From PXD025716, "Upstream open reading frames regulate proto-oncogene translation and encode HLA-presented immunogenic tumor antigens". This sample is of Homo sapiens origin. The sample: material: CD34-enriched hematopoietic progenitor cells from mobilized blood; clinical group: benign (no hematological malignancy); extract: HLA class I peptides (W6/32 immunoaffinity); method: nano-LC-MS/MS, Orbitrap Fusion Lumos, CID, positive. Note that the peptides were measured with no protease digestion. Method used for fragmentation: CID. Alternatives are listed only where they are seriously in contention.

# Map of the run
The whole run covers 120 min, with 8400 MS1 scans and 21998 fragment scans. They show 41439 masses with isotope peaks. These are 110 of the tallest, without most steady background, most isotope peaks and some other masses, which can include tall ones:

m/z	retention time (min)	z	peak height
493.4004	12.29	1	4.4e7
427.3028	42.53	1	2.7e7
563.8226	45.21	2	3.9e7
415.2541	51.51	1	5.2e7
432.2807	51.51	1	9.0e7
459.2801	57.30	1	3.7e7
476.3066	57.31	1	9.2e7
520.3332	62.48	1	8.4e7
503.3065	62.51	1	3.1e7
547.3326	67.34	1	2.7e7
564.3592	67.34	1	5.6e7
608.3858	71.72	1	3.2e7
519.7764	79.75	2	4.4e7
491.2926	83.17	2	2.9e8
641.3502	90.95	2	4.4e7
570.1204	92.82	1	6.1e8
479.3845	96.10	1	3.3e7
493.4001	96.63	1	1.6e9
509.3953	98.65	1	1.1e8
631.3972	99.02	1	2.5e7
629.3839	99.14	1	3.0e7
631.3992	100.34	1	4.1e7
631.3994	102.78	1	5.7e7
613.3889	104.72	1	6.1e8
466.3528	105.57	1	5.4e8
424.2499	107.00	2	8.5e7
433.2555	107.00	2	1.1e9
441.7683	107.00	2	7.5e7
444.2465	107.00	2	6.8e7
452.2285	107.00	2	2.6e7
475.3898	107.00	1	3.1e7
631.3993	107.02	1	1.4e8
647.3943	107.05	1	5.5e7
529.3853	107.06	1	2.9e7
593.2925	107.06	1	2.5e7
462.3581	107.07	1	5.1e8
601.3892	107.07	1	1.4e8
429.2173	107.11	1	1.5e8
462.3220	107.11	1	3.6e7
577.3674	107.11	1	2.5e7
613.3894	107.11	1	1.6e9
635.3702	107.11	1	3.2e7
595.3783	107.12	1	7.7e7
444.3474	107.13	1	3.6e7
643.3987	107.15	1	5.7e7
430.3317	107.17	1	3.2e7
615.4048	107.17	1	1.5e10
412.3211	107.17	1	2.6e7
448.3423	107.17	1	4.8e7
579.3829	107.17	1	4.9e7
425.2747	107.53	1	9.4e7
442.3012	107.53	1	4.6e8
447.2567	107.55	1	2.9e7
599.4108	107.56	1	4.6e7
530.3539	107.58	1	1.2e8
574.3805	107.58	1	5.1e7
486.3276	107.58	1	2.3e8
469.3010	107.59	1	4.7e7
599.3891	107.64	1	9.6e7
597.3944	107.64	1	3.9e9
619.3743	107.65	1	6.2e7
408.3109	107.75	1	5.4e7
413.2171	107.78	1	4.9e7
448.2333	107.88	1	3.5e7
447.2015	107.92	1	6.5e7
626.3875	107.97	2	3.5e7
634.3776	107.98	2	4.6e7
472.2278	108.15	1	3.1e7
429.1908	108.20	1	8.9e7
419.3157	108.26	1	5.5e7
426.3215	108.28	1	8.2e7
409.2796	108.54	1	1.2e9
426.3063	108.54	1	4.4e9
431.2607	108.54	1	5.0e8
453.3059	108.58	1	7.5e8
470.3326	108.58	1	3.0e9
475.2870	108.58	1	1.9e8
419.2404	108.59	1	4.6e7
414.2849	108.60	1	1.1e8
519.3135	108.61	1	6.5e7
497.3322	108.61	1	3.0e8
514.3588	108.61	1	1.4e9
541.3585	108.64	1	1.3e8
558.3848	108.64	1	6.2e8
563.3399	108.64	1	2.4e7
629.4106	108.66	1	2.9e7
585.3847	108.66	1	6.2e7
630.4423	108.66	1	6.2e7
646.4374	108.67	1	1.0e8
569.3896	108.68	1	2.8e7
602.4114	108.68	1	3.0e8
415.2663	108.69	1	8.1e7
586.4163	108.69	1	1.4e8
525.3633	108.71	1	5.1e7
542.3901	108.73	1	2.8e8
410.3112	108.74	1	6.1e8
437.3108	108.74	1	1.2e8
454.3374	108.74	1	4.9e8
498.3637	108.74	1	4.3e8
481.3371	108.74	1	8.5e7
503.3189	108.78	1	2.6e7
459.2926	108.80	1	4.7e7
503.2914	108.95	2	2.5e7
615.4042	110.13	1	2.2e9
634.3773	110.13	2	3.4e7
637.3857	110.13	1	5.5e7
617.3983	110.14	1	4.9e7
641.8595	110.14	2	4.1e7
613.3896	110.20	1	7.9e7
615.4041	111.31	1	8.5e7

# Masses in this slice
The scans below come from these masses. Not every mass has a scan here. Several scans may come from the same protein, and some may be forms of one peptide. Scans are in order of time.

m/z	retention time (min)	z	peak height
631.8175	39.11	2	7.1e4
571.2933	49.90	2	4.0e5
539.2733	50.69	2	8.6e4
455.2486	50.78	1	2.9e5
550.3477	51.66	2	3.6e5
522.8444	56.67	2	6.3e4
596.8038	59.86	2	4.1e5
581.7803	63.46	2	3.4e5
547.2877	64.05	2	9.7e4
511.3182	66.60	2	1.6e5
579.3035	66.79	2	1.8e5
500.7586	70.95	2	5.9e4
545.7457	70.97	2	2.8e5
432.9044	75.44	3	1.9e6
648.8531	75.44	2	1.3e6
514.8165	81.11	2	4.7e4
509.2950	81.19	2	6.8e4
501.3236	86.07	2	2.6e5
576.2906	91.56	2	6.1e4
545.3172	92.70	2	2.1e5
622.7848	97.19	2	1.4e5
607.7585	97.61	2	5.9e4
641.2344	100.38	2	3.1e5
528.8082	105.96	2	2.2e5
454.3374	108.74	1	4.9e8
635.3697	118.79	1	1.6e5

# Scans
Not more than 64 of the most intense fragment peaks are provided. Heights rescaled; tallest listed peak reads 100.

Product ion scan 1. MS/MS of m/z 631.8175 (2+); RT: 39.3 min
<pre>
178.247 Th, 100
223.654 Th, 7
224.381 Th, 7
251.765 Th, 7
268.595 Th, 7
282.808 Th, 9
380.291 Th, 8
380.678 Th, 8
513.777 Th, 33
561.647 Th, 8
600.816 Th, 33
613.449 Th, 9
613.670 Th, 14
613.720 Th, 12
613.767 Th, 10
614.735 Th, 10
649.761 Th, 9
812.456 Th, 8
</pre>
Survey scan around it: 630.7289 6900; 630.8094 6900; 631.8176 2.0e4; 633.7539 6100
What it could be: unidentified

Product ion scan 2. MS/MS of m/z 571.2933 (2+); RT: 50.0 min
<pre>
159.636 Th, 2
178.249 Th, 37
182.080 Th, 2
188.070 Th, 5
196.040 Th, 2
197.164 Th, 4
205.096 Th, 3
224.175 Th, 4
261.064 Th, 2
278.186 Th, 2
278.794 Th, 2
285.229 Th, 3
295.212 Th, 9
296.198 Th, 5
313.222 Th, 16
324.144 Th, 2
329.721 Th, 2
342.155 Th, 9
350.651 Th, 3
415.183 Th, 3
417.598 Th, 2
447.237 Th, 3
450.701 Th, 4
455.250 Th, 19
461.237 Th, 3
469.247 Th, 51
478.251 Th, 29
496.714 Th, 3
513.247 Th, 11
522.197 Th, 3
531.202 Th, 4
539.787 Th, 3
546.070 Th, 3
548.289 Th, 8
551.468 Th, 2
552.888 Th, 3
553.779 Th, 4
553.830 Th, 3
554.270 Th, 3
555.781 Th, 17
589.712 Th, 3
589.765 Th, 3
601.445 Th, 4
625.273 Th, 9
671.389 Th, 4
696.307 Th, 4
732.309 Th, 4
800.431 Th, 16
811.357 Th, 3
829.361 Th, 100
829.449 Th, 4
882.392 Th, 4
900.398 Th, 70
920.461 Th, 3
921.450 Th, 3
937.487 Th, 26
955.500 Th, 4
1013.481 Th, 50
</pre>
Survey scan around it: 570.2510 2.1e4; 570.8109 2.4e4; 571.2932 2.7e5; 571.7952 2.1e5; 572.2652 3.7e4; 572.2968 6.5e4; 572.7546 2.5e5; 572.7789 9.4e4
What it could be:
1) KLAPFNEHW, probability 99%
Identified fragments:
mz,ion
205.10,y1
342.16,y2
732.31,y5
829.36,y6
415.18,y6²⁺
900.40,y7
450.70,y7²⁺
1013.48,y8
313.22,b3
671.39,b6
800.43,b7
937.49,b8
469.25,b8²⁺
324.14,y2-H2O
811.36,y6-H2O
882.39,y7-H2O
224.18,b2-H2O
295.21,b3-H2O
296.20,b3-NH3
920.46,b8-NH3
285.23,a3
625.27,int(PFNEH)

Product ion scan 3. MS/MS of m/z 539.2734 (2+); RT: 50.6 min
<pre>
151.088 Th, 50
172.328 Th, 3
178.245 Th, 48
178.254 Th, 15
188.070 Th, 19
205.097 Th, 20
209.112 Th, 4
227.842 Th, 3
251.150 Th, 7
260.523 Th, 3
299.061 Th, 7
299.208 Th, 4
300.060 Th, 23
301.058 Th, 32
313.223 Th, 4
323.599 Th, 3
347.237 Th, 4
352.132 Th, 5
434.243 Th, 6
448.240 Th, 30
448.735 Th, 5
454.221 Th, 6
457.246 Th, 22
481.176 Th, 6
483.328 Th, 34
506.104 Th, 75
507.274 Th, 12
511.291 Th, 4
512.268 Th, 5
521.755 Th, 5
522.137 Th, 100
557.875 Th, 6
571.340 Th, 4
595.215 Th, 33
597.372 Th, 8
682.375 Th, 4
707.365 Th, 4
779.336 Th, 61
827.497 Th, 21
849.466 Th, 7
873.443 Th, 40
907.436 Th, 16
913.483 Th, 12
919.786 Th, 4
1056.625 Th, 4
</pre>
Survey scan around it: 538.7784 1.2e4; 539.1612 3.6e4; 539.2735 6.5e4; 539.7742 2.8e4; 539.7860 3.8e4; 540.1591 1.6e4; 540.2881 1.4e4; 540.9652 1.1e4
What it could be:
1) AVKALNEM[+15.9949]W, probability 99%
Identified fragments:
mz,ion
205.10,y1
352.13,y2
481.18,y3
595.22,y4
779.34,y6
907.44,y7
454.22,y7²⁺
299.21,b3
483.33,b5
597.37,b6
873.44,b8
507.27,precursor-CH4SO²⁺
313.22,int(KAL)

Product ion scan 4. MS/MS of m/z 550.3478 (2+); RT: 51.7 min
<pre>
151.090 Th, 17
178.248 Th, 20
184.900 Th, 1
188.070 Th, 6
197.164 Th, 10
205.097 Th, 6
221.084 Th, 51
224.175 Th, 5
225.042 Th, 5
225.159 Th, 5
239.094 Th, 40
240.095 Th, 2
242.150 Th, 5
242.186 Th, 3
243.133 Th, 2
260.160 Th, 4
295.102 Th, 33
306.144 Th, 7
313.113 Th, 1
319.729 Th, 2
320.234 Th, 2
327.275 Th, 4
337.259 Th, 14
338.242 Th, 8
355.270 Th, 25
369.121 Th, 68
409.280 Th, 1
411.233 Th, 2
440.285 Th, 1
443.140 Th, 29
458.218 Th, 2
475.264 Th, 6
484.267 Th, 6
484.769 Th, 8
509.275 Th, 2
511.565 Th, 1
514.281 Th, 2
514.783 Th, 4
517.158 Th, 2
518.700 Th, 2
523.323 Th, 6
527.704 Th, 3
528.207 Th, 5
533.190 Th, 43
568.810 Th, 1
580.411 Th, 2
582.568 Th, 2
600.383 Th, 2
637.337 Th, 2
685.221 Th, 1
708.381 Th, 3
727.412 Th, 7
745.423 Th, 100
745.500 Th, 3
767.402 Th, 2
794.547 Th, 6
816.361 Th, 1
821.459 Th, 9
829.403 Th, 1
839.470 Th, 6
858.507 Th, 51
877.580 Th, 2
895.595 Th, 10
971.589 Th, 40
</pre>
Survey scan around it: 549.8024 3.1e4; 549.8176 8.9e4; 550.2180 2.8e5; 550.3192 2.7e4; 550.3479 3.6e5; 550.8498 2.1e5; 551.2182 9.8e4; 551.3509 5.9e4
What it could be:
1) KIIPKTLTW, probability 99%
Identified fragments:
mz,ion
205.10,y1
306.14,y2
745.42,y6
858.51,y7
971.59,y8
242.19,b2
355.27,b3
580.41,b5
794.55,b7
895.60,b8
727.41,y6-H2O
224.18,b2-H2O
225.16,b2-NH3
337.26,b3-H2O
338.24,b3-NH3
877.58,b8-H2O
327.28,a3
440.29,int(IPKT)

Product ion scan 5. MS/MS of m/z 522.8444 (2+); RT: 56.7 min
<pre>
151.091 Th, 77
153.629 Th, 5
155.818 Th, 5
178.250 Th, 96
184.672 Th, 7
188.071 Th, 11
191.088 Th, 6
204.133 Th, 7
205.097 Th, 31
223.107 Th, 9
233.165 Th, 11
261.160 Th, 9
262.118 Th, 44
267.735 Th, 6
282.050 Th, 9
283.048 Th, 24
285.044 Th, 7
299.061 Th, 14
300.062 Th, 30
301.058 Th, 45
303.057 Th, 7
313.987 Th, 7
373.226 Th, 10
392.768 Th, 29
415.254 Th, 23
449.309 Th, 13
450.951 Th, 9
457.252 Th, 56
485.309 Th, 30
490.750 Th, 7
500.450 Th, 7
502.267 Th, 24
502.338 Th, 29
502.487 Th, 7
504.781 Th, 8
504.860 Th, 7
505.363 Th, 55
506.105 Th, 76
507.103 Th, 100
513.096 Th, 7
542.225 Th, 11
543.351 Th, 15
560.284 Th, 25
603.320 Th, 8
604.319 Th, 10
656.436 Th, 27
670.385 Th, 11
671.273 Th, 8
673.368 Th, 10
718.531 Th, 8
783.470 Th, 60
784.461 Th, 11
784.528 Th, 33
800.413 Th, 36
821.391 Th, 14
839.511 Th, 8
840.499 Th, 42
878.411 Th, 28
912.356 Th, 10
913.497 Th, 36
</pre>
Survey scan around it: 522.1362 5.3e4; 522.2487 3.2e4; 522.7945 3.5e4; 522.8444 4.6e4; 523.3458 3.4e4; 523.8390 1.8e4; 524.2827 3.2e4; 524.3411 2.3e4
What it could be:
1) FLKIKPVSL, probability 99%
Identified fragments:
mz,ion
415.25,y4
543.35,y5
656.44,y6
784.53,y7
392.77,y7²⁺
449.31,y8²⁺
261.16,b2
502.34,b4
485.31,b4-NH3
233.17,a2
Probable co-eluting peptide: KLMETSMGF (2+), giving y2 223.11, b3 373.23, b4 502.27, y5 542.23, b5 603.32, y6 671.27, b7 821.39, b8 878.41

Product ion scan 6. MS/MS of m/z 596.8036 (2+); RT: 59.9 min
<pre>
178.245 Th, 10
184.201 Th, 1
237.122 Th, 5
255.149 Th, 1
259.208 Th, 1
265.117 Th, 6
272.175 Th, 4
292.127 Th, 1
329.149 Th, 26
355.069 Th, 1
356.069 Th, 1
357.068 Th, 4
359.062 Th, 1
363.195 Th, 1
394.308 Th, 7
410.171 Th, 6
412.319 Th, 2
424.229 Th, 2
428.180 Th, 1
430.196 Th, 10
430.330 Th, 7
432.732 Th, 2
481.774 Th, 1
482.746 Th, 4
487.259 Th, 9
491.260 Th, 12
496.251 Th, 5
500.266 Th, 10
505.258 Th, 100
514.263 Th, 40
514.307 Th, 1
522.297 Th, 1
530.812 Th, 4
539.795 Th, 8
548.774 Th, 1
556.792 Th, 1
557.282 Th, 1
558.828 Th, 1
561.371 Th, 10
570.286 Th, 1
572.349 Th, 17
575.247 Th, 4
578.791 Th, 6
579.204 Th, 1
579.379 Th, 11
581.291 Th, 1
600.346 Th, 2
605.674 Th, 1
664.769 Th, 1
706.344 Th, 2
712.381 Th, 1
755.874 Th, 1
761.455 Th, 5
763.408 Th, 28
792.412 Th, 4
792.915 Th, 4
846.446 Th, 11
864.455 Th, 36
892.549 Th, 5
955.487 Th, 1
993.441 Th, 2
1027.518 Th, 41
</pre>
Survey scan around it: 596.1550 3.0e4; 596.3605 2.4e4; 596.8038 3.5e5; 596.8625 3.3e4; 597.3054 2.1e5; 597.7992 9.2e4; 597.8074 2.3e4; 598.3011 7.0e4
What it could be:
1) RTTQIYTYF, probability 99%
Identified fragments:
mz,ion
329.15,y2
430.20,y3
706.34,y5
487.26,b4
600.35,b5
763.41,b6
864.46,b7
432.73,b7²⁺
1027.52,b8
514.26,b8²⁺
575.25,y4-H2O
846.45,b7-H2O
505.26,b8-H2O²⁺
572.35,a5
237.12,int(YT-CO)
265.12,int(YT)
410.17,int(YTY-H2O)
428.18,int(YTY)

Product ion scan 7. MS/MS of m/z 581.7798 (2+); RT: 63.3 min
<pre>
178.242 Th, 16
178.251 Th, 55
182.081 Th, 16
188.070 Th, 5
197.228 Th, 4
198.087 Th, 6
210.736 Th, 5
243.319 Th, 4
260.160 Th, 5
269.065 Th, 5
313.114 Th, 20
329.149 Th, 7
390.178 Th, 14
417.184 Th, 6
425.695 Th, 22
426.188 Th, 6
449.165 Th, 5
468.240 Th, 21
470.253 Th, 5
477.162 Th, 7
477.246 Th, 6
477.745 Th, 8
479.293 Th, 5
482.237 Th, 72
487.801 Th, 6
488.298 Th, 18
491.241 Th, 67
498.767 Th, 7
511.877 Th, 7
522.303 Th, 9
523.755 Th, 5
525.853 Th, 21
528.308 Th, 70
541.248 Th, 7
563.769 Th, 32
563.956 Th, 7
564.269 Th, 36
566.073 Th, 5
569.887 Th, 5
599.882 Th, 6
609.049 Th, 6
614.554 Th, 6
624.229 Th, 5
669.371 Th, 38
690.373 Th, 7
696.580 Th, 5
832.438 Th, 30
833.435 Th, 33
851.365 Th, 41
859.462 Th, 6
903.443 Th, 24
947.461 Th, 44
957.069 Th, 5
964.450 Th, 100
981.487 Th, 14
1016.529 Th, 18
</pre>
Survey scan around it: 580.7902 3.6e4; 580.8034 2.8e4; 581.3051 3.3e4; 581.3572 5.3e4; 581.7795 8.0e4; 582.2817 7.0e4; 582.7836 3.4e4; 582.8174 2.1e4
What it could be:
1) QSDYFRALY, probability 99%
Identified fragments:
mz,ion
182.08,y1
522.30,y4
669.37,y5
832.44,y6
947.46,y7
491.24,b8²⁺
198.09,b2-H2O
313.11,b3-H2O
477.16,b4-NH3
624.23,b5-NH3
390.18,b6-H2O²⁺
851.37,b7-NH3
425.70,b7-H2O²⁺
426.19,b7-NH3²⁺
964.45,b8-NH3
482.24,b8-H2O²⁺
488.30,int(FRAL)

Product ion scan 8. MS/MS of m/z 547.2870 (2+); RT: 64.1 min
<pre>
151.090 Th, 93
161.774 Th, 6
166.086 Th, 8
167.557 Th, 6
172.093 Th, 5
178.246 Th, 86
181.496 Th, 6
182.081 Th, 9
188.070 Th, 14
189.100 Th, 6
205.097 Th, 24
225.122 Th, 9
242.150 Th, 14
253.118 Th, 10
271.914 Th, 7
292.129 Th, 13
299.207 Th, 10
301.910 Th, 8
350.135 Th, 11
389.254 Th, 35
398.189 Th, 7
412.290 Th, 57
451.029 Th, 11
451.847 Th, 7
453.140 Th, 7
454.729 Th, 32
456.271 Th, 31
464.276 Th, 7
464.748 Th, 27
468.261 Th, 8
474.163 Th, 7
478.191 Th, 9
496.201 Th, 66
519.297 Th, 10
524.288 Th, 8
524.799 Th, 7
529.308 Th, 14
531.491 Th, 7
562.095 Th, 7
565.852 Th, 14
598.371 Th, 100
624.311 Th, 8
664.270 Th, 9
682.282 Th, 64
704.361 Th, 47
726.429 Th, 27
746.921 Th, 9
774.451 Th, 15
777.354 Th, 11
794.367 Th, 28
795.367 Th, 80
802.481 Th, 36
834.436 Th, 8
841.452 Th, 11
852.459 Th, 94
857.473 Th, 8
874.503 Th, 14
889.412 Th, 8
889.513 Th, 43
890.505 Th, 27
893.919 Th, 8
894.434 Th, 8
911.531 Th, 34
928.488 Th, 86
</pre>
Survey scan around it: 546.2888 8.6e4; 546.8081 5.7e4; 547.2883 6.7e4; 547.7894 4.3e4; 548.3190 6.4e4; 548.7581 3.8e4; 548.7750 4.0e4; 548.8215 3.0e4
What it could be:
1) KAVLWQDSF, probability 99%
Identified fragments:
mz,ion
166.09,y1
253.12,y2
496.20,y4
682.28,y5
795.37,y6
894.43,y7
299.21,b3
412.29,b4
598.37,b5
726.43,b6
841.45,b7
928.49,b8
464.75,b8²⁺
350.14,y3-H2O
478.19,y4-H2O
664.27,y5-H2O
777.35,y6-H2O

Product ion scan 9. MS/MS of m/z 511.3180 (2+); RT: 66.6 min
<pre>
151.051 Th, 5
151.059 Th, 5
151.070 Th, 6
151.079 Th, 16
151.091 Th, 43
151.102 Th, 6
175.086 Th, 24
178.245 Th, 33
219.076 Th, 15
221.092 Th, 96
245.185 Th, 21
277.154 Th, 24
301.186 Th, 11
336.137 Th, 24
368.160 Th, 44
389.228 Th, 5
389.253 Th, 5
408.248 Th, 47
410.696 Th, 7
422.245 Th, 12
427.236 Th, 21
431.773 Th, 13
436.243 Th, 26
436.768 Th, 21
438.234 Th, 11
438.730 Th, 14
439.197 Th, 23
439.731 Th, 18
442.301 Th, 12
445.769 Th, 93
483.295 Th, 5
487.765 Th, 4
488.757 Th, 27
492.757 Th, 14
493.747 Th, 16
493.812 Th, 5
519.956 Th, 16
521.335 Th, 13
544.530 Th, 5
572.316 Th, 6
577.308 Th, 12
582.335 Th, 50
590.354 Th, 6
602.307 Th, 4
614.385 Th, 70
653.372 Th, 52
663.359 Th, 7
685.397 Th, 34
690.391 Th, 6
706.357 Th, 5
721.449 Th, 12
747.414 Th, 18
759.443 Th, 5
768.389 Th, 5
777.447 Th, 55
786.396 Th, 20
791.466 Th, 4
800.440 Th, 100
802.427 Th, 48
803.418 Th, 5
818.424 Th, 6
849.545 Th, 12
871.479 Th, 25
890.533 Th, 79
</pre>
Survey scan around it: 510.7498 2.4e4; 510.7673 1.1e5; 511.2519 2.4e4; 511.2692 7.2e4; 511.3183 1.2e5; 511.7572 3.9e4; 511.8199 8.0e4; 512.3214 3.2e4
What it could be:
1) ATKTVIYLL, probability 99%
Identified fragments:
mz,ion
245.19,y2
408.25,y3
521.34,y4
721.45,y6
849.55,y7
301.19,b3
614.39,b6
777.45,b7
389.23,b7²⁺
890.53,b8
445.77,b8²⁺
483.30,b5-H2O
759.44,b7-H2O
436.77,b8-H2O²⁺
442.30,int(KTVI)

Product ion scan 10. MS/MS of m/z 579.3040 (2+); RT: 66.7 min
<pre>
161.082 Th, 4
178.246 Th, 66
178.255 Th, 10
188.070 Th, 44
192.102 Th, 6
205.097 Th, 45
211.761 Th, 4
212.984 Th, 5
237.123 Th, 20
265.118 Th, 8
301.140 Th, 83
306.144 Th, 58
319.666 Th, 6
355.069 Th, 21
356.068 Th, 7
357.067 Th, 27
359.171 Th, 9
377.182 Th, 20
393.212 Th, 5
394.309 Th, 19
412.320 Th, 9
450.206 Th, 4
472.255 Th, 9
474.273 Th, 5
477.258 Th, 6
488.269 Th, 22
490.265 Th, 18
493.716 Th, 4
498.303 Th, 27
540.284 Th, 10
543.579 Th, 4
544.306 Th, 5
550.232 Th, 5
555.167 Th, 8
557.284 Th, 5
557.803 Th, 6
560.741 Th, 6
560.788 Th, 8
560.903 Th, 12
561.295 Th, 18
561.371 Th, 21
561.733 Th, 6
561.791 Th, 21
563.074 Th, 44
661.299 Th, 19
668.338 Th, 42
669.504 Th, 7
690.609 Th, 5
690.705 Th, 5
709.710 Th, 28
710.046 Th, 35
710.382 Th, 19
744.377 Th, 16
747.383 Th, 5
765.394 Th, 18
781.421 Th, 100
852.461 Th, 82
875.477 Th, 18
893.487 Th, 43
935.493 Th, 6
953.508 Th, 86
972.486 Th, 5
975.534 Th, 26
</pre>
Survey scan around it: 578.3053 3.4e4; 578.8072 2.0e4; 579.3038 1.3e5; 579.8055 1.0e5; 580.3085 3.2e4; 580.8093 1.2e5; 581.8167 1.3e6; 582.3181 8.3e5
What it could be:
1) YTKFQIATW, probability 99%
Identified fragments:
mz,ion
205.10,y1
306.14,y2
377.18,y3
490.27,y4
765.39,y6
893.49,y7
265.12,b2
393.21,b3
540.28,b4
668.34,b5
781.42,b6
852.46,b7
953.51,b8
477.26,b8²⁺
359.17,y3-H2O
472.26,y4-H2O
747.38,y6-H2O
875.48,y7-H2O
935.49,b8-H2O
237.12,a2

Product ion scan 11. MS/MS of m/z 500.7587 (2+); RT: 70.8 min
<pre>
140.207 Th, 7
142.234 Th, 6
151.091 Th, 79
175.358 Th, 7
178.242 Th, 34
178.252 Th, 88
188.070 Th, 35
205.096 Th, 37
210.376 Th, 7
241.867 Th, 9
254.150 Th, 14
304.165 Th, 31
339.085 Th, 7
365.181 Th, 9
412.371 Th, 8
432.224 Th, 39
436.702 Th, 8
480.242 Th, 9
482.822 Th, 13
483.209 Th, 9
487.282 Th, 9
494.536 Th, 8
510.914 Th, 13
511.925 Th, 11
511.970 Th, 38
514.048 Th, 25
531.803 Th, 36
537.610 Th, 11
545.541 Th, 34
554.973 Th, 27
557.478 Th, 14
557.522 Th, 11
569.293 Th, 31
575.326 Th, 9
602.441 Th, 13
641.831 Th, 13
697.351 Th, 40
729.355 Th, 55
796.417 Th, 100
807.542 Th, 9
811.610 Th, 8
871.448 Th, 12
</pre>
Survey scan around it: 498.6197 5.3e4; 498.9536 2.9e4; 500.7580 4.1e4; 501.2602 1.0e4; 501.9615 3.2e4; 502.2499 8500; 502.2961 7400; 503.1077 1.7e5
What it could be:
1) ASLPEAQVW, probability 99%
Identified fragments:
mz,ion
205.10,y1
304.17,y2
432.22,y3
729.36,y6
569.29,b6
697.35,b7
796.42,b8
254.15,b3-H2O
480.24,b5-H2O

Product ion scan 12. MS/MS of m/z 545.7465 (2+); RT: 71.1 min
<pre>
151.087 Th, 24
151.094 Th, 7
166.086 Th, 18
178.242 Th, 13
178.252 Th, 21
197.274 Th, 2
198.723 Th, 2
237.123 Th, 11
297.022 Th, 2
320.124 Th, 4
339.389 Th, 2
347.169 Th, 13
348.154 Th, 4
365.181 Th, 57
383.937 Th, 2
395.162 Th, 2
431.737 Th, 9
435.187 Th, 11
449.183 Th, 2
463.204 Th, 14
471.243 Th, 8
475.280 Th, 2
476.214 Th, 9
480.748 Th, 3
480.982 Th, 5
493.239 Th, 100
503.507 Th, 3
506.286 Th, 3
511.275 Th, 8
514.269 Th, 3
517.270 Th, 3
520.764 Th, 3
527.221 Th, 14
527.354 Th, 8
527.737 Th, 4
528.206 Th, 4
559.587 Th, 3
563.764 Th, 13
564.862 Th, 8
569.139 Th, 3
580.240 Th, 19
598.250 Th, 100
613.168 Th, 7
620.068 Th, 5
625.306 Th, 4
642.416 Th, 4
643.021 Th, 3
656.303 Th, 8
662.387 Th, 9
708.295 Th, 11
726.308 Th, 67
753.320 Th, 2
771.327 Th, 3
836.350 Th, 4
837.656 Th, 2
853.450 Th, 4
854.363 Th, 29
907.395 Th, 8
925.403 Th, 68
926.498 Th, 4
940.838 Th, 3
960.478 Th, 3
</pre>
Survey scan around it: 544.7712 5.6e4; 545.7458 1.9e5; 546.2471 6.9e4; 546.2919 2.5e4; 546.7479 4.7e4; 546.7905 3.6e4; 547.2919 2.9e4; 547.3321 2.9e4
What it could be:
1) ATFDYQQAF, probability 99%
Identified fragments:
mz,ion
166.09,y1
237.12,y2
365.18,y3
493.24,y4
656.30,y5
771.33,y6
435.19,b4
598.25,b5
726.31,b6
854.36,b7
925.40,b8
347.17,y3-H2O
348.15,y3-NH3
476.21,y4-NH3
753.32,y6-H2O
580.24,b5-H2O
708.30,b6-H2O
836.35,b7-H2O
907.40,b8-H2O

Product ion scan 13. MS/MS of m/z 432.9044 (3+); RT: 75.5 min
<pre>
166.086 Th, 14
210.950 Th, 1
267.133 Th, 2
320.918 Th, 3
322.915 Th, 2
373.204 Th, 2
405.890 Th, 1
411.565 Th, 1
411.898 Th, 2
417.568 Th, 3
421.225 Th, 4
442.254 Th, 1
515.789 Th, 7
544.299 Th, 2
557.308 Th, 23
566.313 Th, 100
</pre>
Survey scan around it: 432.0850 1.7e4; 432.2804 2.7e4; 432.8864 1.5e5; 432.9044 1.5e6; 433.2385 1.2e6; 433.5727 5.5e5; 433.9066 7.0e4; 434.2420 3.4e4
What it could be:
1) KLYELHVFTF, probability 90%
Identified fragments:
mz,ion
166.09,y1
267.13,y2
442.25,b7²⁺
515.79,b8²⁺
566.31,b9²⁺
373.20,y6-H2O²⁺
557.31,b9-H2O²⁺

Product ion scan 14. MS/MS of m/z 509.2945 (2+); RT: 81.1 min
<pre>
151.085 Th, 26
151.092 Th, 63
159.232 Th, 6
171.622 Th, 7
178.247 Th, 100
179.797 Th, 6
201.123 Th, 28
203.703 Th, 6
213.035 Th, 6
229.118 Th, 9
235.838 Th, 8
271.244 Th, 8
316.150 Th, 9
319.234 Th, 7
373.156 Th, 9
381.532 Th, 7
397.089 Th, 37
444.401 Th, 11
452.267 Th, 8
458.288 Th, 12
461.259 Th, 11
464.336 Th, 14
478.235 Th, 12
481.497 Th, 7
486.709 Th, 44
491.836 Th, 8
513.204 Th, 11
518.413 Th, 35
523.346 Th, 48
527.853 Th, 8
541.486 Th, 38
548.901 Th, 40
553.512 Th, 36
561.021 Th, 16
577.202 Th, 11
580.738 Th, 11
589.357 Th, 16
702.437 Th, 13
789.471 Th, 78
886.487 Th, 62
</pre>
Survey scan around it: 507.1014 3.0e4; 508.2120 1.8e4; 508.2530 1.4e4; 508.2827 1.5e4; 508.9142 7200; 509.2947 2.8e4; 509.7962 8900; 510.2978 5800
What it could be:
1) LDSIIKESL, probability 55%
2) DLSLKSLEL, probability 35%
3) anything else, probability 10%
The fragments do not clearly separate these candidates.
Identified fragments, assuming the first:
mz,ion
589.36,y5
702.44,y6
789.47,y7
229.12,b2
316.15,b3
886.49,b8
201.12,a2

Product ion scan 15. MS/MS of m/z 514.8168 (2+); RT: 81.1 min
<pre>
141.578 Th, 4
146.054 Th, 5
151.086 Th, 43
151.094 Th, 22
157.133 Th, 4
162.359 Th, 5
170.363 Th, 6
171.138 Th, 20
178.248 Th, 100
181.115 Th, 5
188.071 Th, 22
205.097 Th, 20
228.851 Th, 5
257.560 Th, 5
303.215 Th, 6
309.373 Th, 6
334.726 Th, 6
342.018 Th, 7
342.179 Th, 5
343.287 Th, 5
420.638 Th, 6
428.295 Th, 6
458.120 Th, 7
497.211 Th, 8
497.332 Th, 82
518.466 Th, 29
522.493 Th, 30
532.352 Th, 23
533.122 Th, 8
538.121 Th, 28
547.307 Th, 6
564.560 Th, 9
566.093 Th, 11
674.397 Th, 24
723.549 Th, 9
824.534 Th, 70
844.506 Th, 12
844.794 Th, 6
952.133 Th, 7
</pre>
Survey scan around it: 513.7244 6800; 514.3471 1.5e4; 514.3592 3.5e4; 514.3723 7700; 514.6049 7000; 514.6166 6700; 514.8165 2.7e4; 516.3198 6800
What it could be:
1) ALAVLRSLW, probability 90%
Identified fragments:
mz,ion
205.10,y1
674.40,y5
844.51,y7
824.53,b8
157.13,a2

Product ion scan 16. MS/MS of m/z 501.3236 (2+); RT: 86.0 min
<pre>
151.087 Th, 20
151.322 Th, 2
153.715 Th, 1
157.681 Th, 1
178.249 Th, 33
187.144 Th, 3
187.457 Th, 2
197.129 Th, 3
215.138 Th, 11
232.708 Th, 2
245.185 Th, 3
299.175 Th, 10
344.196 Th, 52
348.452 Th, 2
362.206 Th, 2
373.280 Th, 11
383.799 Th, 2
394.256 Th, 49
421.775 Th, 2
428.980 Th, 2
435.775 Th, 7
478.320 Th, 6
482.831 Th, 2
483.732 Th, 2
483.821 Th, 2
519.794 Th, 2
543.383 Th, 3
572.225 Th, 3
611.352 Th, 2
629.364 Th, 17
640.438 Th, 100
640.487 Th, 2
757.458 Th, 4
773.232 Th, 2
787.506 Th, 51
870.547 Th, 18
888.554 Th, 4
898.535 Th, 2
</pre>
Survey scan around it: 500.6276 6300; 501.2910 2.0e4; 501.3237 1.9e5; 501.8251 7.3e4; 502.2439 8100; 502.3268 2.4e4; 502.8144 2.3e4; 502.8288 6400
What it could be:
1) ITFPGIKLI, probability 99%
Identified fragments:
mz,ion
245.19,y2
373.28,y3
543.38,y5
640.44,y6
787.51,y7
394.26,y7²⁺
888.55,y8
215.14,b2
362.21,b3
629.36,b6
757.46,b7
870.55,b8
435.78,b8²⁺
197.13,b2-H2O
344.20,b3-H2O
611.35,b6-H2O
187.14,a2

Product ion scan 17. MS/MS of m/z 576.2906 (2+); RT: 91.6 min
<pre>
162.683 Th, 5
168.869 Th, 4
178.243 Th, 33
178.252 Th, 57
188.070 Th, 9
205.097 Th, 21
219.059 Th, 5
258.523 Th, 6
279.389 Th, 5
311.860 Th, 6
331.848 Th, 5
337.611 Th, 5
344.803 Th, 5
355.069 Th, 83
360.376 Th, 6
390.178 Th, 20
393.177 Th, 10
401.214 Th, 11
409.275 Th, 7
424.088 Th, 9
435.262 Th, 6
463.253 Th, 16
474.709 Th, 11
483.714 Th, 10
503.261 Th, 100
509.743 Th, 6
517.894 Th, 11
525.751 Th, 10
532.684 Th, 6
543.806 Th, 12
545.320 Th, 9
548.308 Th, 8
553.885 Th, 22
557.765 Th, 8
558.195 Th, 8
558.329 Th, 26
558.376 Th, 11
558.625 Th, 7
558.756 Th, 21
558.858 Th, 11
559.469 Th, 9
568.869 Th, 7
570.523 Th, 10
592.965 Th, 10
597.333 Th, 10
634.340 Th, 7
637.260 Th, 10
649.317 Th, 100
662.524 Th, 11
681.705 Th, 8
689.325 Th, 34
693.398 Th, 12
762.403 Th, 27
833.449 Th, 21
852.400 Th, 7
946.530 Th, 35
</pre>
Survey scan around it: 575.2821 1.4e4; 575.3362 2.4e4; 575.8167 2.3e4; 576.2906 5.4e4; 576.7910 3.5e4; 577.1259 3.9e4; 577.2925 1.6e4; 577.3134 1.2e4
What it could be:
1) VSYLGELGQW, probability 90%
Identified fragments:
mz,ion
205.10,y1
390.18,y3
503.26,y4
689.33,y6
463.25,b4
649.32,b6
762.40,b7
435.26,a4

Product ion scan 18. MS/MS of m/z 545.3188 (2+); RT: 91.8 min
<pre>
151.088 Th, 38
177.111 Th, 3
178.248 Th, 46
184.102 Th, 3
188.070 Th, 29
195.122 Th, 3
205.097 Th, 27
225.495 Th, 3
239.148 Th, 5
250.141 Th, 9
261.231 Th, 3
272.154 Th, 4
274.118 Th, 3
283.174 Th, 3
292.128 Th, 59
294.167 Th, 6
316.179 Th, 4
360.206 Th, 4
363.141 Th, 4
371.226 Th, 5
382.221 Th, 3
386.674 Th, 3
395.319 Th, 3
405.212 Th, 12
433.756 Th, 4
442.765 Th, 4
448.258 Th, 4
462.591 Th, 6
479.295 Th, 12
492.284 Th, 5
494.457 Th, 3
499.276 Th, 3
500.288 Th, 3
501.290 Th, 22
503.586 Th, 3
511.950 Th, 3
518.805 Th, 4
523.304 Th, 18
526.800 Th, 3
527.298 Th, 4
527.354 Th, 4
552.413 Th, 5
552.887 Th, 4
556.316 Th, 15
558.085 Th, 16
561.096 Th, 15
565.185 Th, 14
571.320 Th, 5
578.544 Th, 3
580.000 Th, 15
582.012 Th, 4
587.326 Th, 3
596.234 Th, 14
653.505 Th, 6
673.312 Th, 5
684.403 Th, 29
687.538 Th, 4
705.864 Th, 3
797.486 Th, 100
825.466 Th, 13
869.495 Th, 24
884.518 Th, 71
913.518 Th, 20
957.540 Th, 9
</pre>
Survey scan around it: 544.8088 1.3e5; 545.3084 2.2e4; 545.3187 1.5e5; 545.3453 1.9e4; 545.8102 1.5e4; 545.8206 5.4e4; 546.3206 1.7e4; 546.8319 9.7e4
What it could be: unassigned
Several fragments fit a peptide of similar m/z: VSIRDILSW (2+), giving y1 205.10, y2 292.13, y3 405.21, b5 571.32, b6 684.40, b7 797.49, b8 884.52

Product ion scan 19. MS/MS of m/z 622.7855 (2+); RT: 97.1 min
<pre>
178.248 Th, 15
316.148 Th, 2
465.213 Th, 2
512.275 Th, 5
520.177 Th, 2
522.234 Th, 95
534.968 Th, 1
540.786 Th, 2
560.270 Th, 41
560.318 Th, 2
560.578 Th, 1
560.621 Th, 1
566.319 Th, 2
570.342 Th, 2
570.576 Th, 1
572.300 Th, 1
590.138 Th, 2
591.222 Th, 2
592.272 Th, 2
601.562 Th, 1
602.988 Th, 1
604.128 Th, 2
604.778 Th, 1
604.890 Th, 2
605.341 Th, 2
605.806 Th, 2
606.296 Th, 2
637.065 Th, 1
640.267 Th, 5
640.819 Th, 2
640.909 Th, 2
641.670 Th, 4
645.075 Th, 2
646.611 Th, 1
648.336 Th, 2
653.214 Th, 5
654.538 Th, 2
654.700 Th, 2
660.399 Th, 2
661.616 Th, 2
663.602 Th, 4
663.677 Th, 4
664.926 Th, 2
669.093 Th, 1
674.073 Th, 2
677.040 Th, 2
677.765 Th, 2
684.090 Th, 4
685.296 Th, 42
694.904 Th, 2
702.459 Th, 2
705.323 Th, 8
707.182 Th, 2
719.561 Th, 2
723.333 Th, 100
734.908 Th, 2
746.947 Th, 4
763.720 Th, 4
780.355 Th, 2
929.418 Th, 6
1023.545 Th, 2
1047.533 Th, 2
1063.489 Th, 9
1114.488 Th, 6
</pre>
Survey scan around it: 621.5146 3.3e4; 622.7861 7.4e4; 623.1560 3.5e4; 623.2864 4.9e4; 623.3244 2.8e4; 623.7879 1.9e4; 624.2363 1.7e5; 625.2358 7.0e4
What it could be:
1) ISDPFYGPWY, probability 99%
Identified fragments:
mz,ion
465.21,y3
522.23,y4
685.30,y5
929.42,y7
316.15,b3
560.27,b5
723.33,b6
780.36,b7
1063.49,b9
705.32,b6-H2O

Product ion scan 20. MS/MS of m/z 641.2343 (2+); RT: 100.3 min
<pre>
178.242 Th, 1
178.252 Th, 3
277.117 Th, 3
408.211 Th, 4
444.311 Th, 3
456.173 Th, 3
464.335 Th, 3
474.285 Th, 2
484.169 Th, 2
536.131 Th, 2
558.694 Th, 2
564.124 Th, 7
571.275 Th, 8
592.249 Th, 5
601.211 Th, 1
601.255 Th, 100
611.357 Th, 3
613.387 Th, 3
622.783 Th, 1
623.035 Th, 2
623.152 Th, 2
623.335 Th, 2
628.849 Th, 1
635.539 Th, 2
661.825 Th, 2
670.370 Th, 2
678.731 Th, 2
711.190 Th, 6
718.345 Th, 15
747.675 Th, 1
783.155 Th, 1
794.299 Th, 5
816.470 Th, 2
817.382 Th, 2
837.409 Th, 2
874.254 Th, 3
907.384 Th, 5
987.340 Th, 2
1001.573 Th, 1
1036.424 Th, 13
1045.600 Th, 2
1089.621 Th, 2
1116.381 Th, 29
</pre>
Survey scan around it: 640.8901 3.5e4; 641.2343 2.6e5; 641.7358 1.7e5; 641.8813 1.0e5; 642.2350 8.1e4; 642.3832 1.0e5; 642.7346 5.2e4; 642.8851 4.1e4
What it could be: no peptide assigned

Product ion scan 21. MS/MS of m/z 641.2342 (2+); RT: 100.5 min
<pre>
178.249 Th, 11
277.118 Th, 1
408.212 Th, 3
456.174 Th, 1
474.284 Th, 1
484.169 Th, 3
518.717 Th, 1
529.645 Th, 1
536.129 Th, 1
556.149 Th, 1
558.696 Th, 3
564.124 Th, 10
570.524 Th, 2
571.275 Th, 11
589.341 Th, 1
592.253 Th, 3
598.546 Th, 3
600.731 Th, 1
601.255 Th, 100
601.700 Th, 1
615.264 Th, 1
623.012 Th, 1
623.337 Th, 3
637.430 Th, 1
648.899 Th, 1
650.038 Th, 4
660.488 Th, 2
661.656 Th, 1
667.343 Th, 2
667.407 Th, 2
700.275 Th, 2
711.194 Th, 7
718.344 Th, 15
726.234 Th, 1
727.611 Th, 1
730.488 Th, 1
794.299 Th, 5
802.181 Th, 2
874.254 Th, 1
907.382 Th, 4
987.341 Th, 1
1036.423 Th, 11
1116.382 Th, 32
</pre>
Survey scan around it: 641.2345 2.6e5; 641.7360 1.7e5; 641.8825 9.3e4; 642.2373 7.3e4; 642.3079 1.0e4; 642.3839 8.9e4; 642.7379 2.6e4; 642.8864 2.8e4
What it could be: not identified

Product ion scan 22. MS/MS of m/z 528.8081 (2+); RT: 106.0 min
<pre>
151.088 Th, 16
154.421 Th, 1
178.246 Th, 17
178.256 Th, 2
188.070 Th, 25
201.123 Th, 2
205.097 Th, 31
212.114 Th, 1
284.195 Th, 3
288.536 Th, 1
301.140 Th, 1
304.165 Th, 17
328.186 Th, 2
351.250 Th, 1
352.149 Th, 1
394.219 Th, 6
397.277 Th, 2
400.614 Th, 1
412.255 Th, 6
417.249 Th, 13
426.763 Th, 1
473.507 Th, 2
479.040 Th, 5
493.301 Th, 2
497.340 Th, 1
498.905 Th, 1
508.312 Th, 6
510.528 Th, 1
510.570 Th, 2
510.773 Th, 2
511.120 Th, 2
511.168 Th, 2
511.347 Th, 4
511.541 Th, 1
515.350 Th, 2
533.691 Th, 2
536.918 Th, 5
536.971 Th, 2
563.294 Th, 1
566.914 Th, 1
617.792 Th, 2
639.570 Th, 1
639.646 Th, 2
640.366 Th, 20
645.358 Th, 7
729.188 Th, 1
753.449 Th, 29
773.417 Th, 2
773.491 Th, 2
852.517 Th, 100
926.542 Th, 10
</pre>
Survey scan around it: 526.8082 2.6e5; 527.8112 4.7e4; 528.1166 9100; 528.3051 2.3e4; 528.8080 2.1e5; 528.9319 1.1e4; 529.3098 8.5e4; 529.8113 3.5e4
What it could be:
1) AVLQLDIVW, probability 99%
Identified fragments:
mz,ion
205.10,y1
304.17,y2
417.25,y3
645.36,y5
773.42,y6
284.20,b3
412.26,b4
640.37,b6
753.45,b7
852.52,b8
508.31,b5-NH3
328.19,int(DIV)

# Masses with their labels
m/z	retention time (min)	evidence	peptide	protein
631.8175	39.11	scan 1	not assigned	-
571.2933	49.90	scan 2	KLAPFNEHW	CHST12
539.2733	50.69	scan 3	AVKALNEM[+15.9949]W	PDS5A (or a close relative)
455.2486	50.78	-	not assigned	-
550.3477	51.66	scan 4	KIIPKTLTW	LY75
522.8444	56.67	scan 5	FLKIKPVSL	LY75
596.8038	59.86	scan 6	RTTQIYTYF	SEC63
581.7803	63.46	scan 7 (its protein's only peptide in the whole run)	QSDYFRALY	KLHL42 (rests on one peptide)
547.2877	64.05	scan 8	KAVLWQDSF	PUM1
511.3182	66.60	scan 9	ATKTVIYLL	TMEM164
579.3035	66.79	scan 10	YTKFQIATW	MSMO1
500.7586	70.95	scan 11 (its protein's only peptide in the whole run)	ASLPEAQVW	PKMYT1 (rests on one peptide)
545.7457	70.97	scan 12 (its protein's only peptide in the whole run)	ATFDYQQAF	RBM14 (rests on one peptide)
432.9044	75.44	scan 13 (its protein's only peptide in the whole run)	KLYELHVFTF	CTDP1 (rests on one peptide)
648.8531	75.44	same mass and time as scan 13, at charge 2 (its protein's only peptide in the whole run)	KLYELHVFTF	CTDP1 (rests on one peptide)
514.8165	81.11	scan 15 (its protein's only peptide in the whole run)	ALAVLRSLW	GPAT2 (rests on one peptide)
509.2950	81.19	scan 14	LDSIIKESL (uncertain)	-
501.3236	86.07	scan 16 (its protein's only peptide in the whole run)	ITFPGIKLI	SLC43A1 (rests on one peptide)
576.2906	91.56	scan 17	VSYLGELGQW	LY75
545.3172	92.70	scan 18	not assigned	-
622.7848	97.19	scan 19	ISDPFYGPWY	TMEM164
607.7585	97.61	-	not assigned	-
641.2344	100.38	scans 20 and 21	not assigned	-
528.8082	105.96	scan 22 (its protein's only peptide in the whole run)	AVLQLDIVW	NUB1 (rests on one peptide)
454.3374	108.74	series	likely an ethoxylated polymer, in a series with steps of C2H4O	-
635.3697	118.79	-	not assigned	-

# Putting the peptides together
- Scans 4, 5 and 17: 3 peptides of Lymphocyte antigen 75 (LY75, O60449). These scans cover residues 463-472, 963-971 and 1116-1124 of its 1722 residues.
- Scans 9 and 19: 2 peptides of Transmembrane protein 164 (TMEM164, Q5U3C3). These scans cover residues 112-120 and 243-252 of its 297 residues.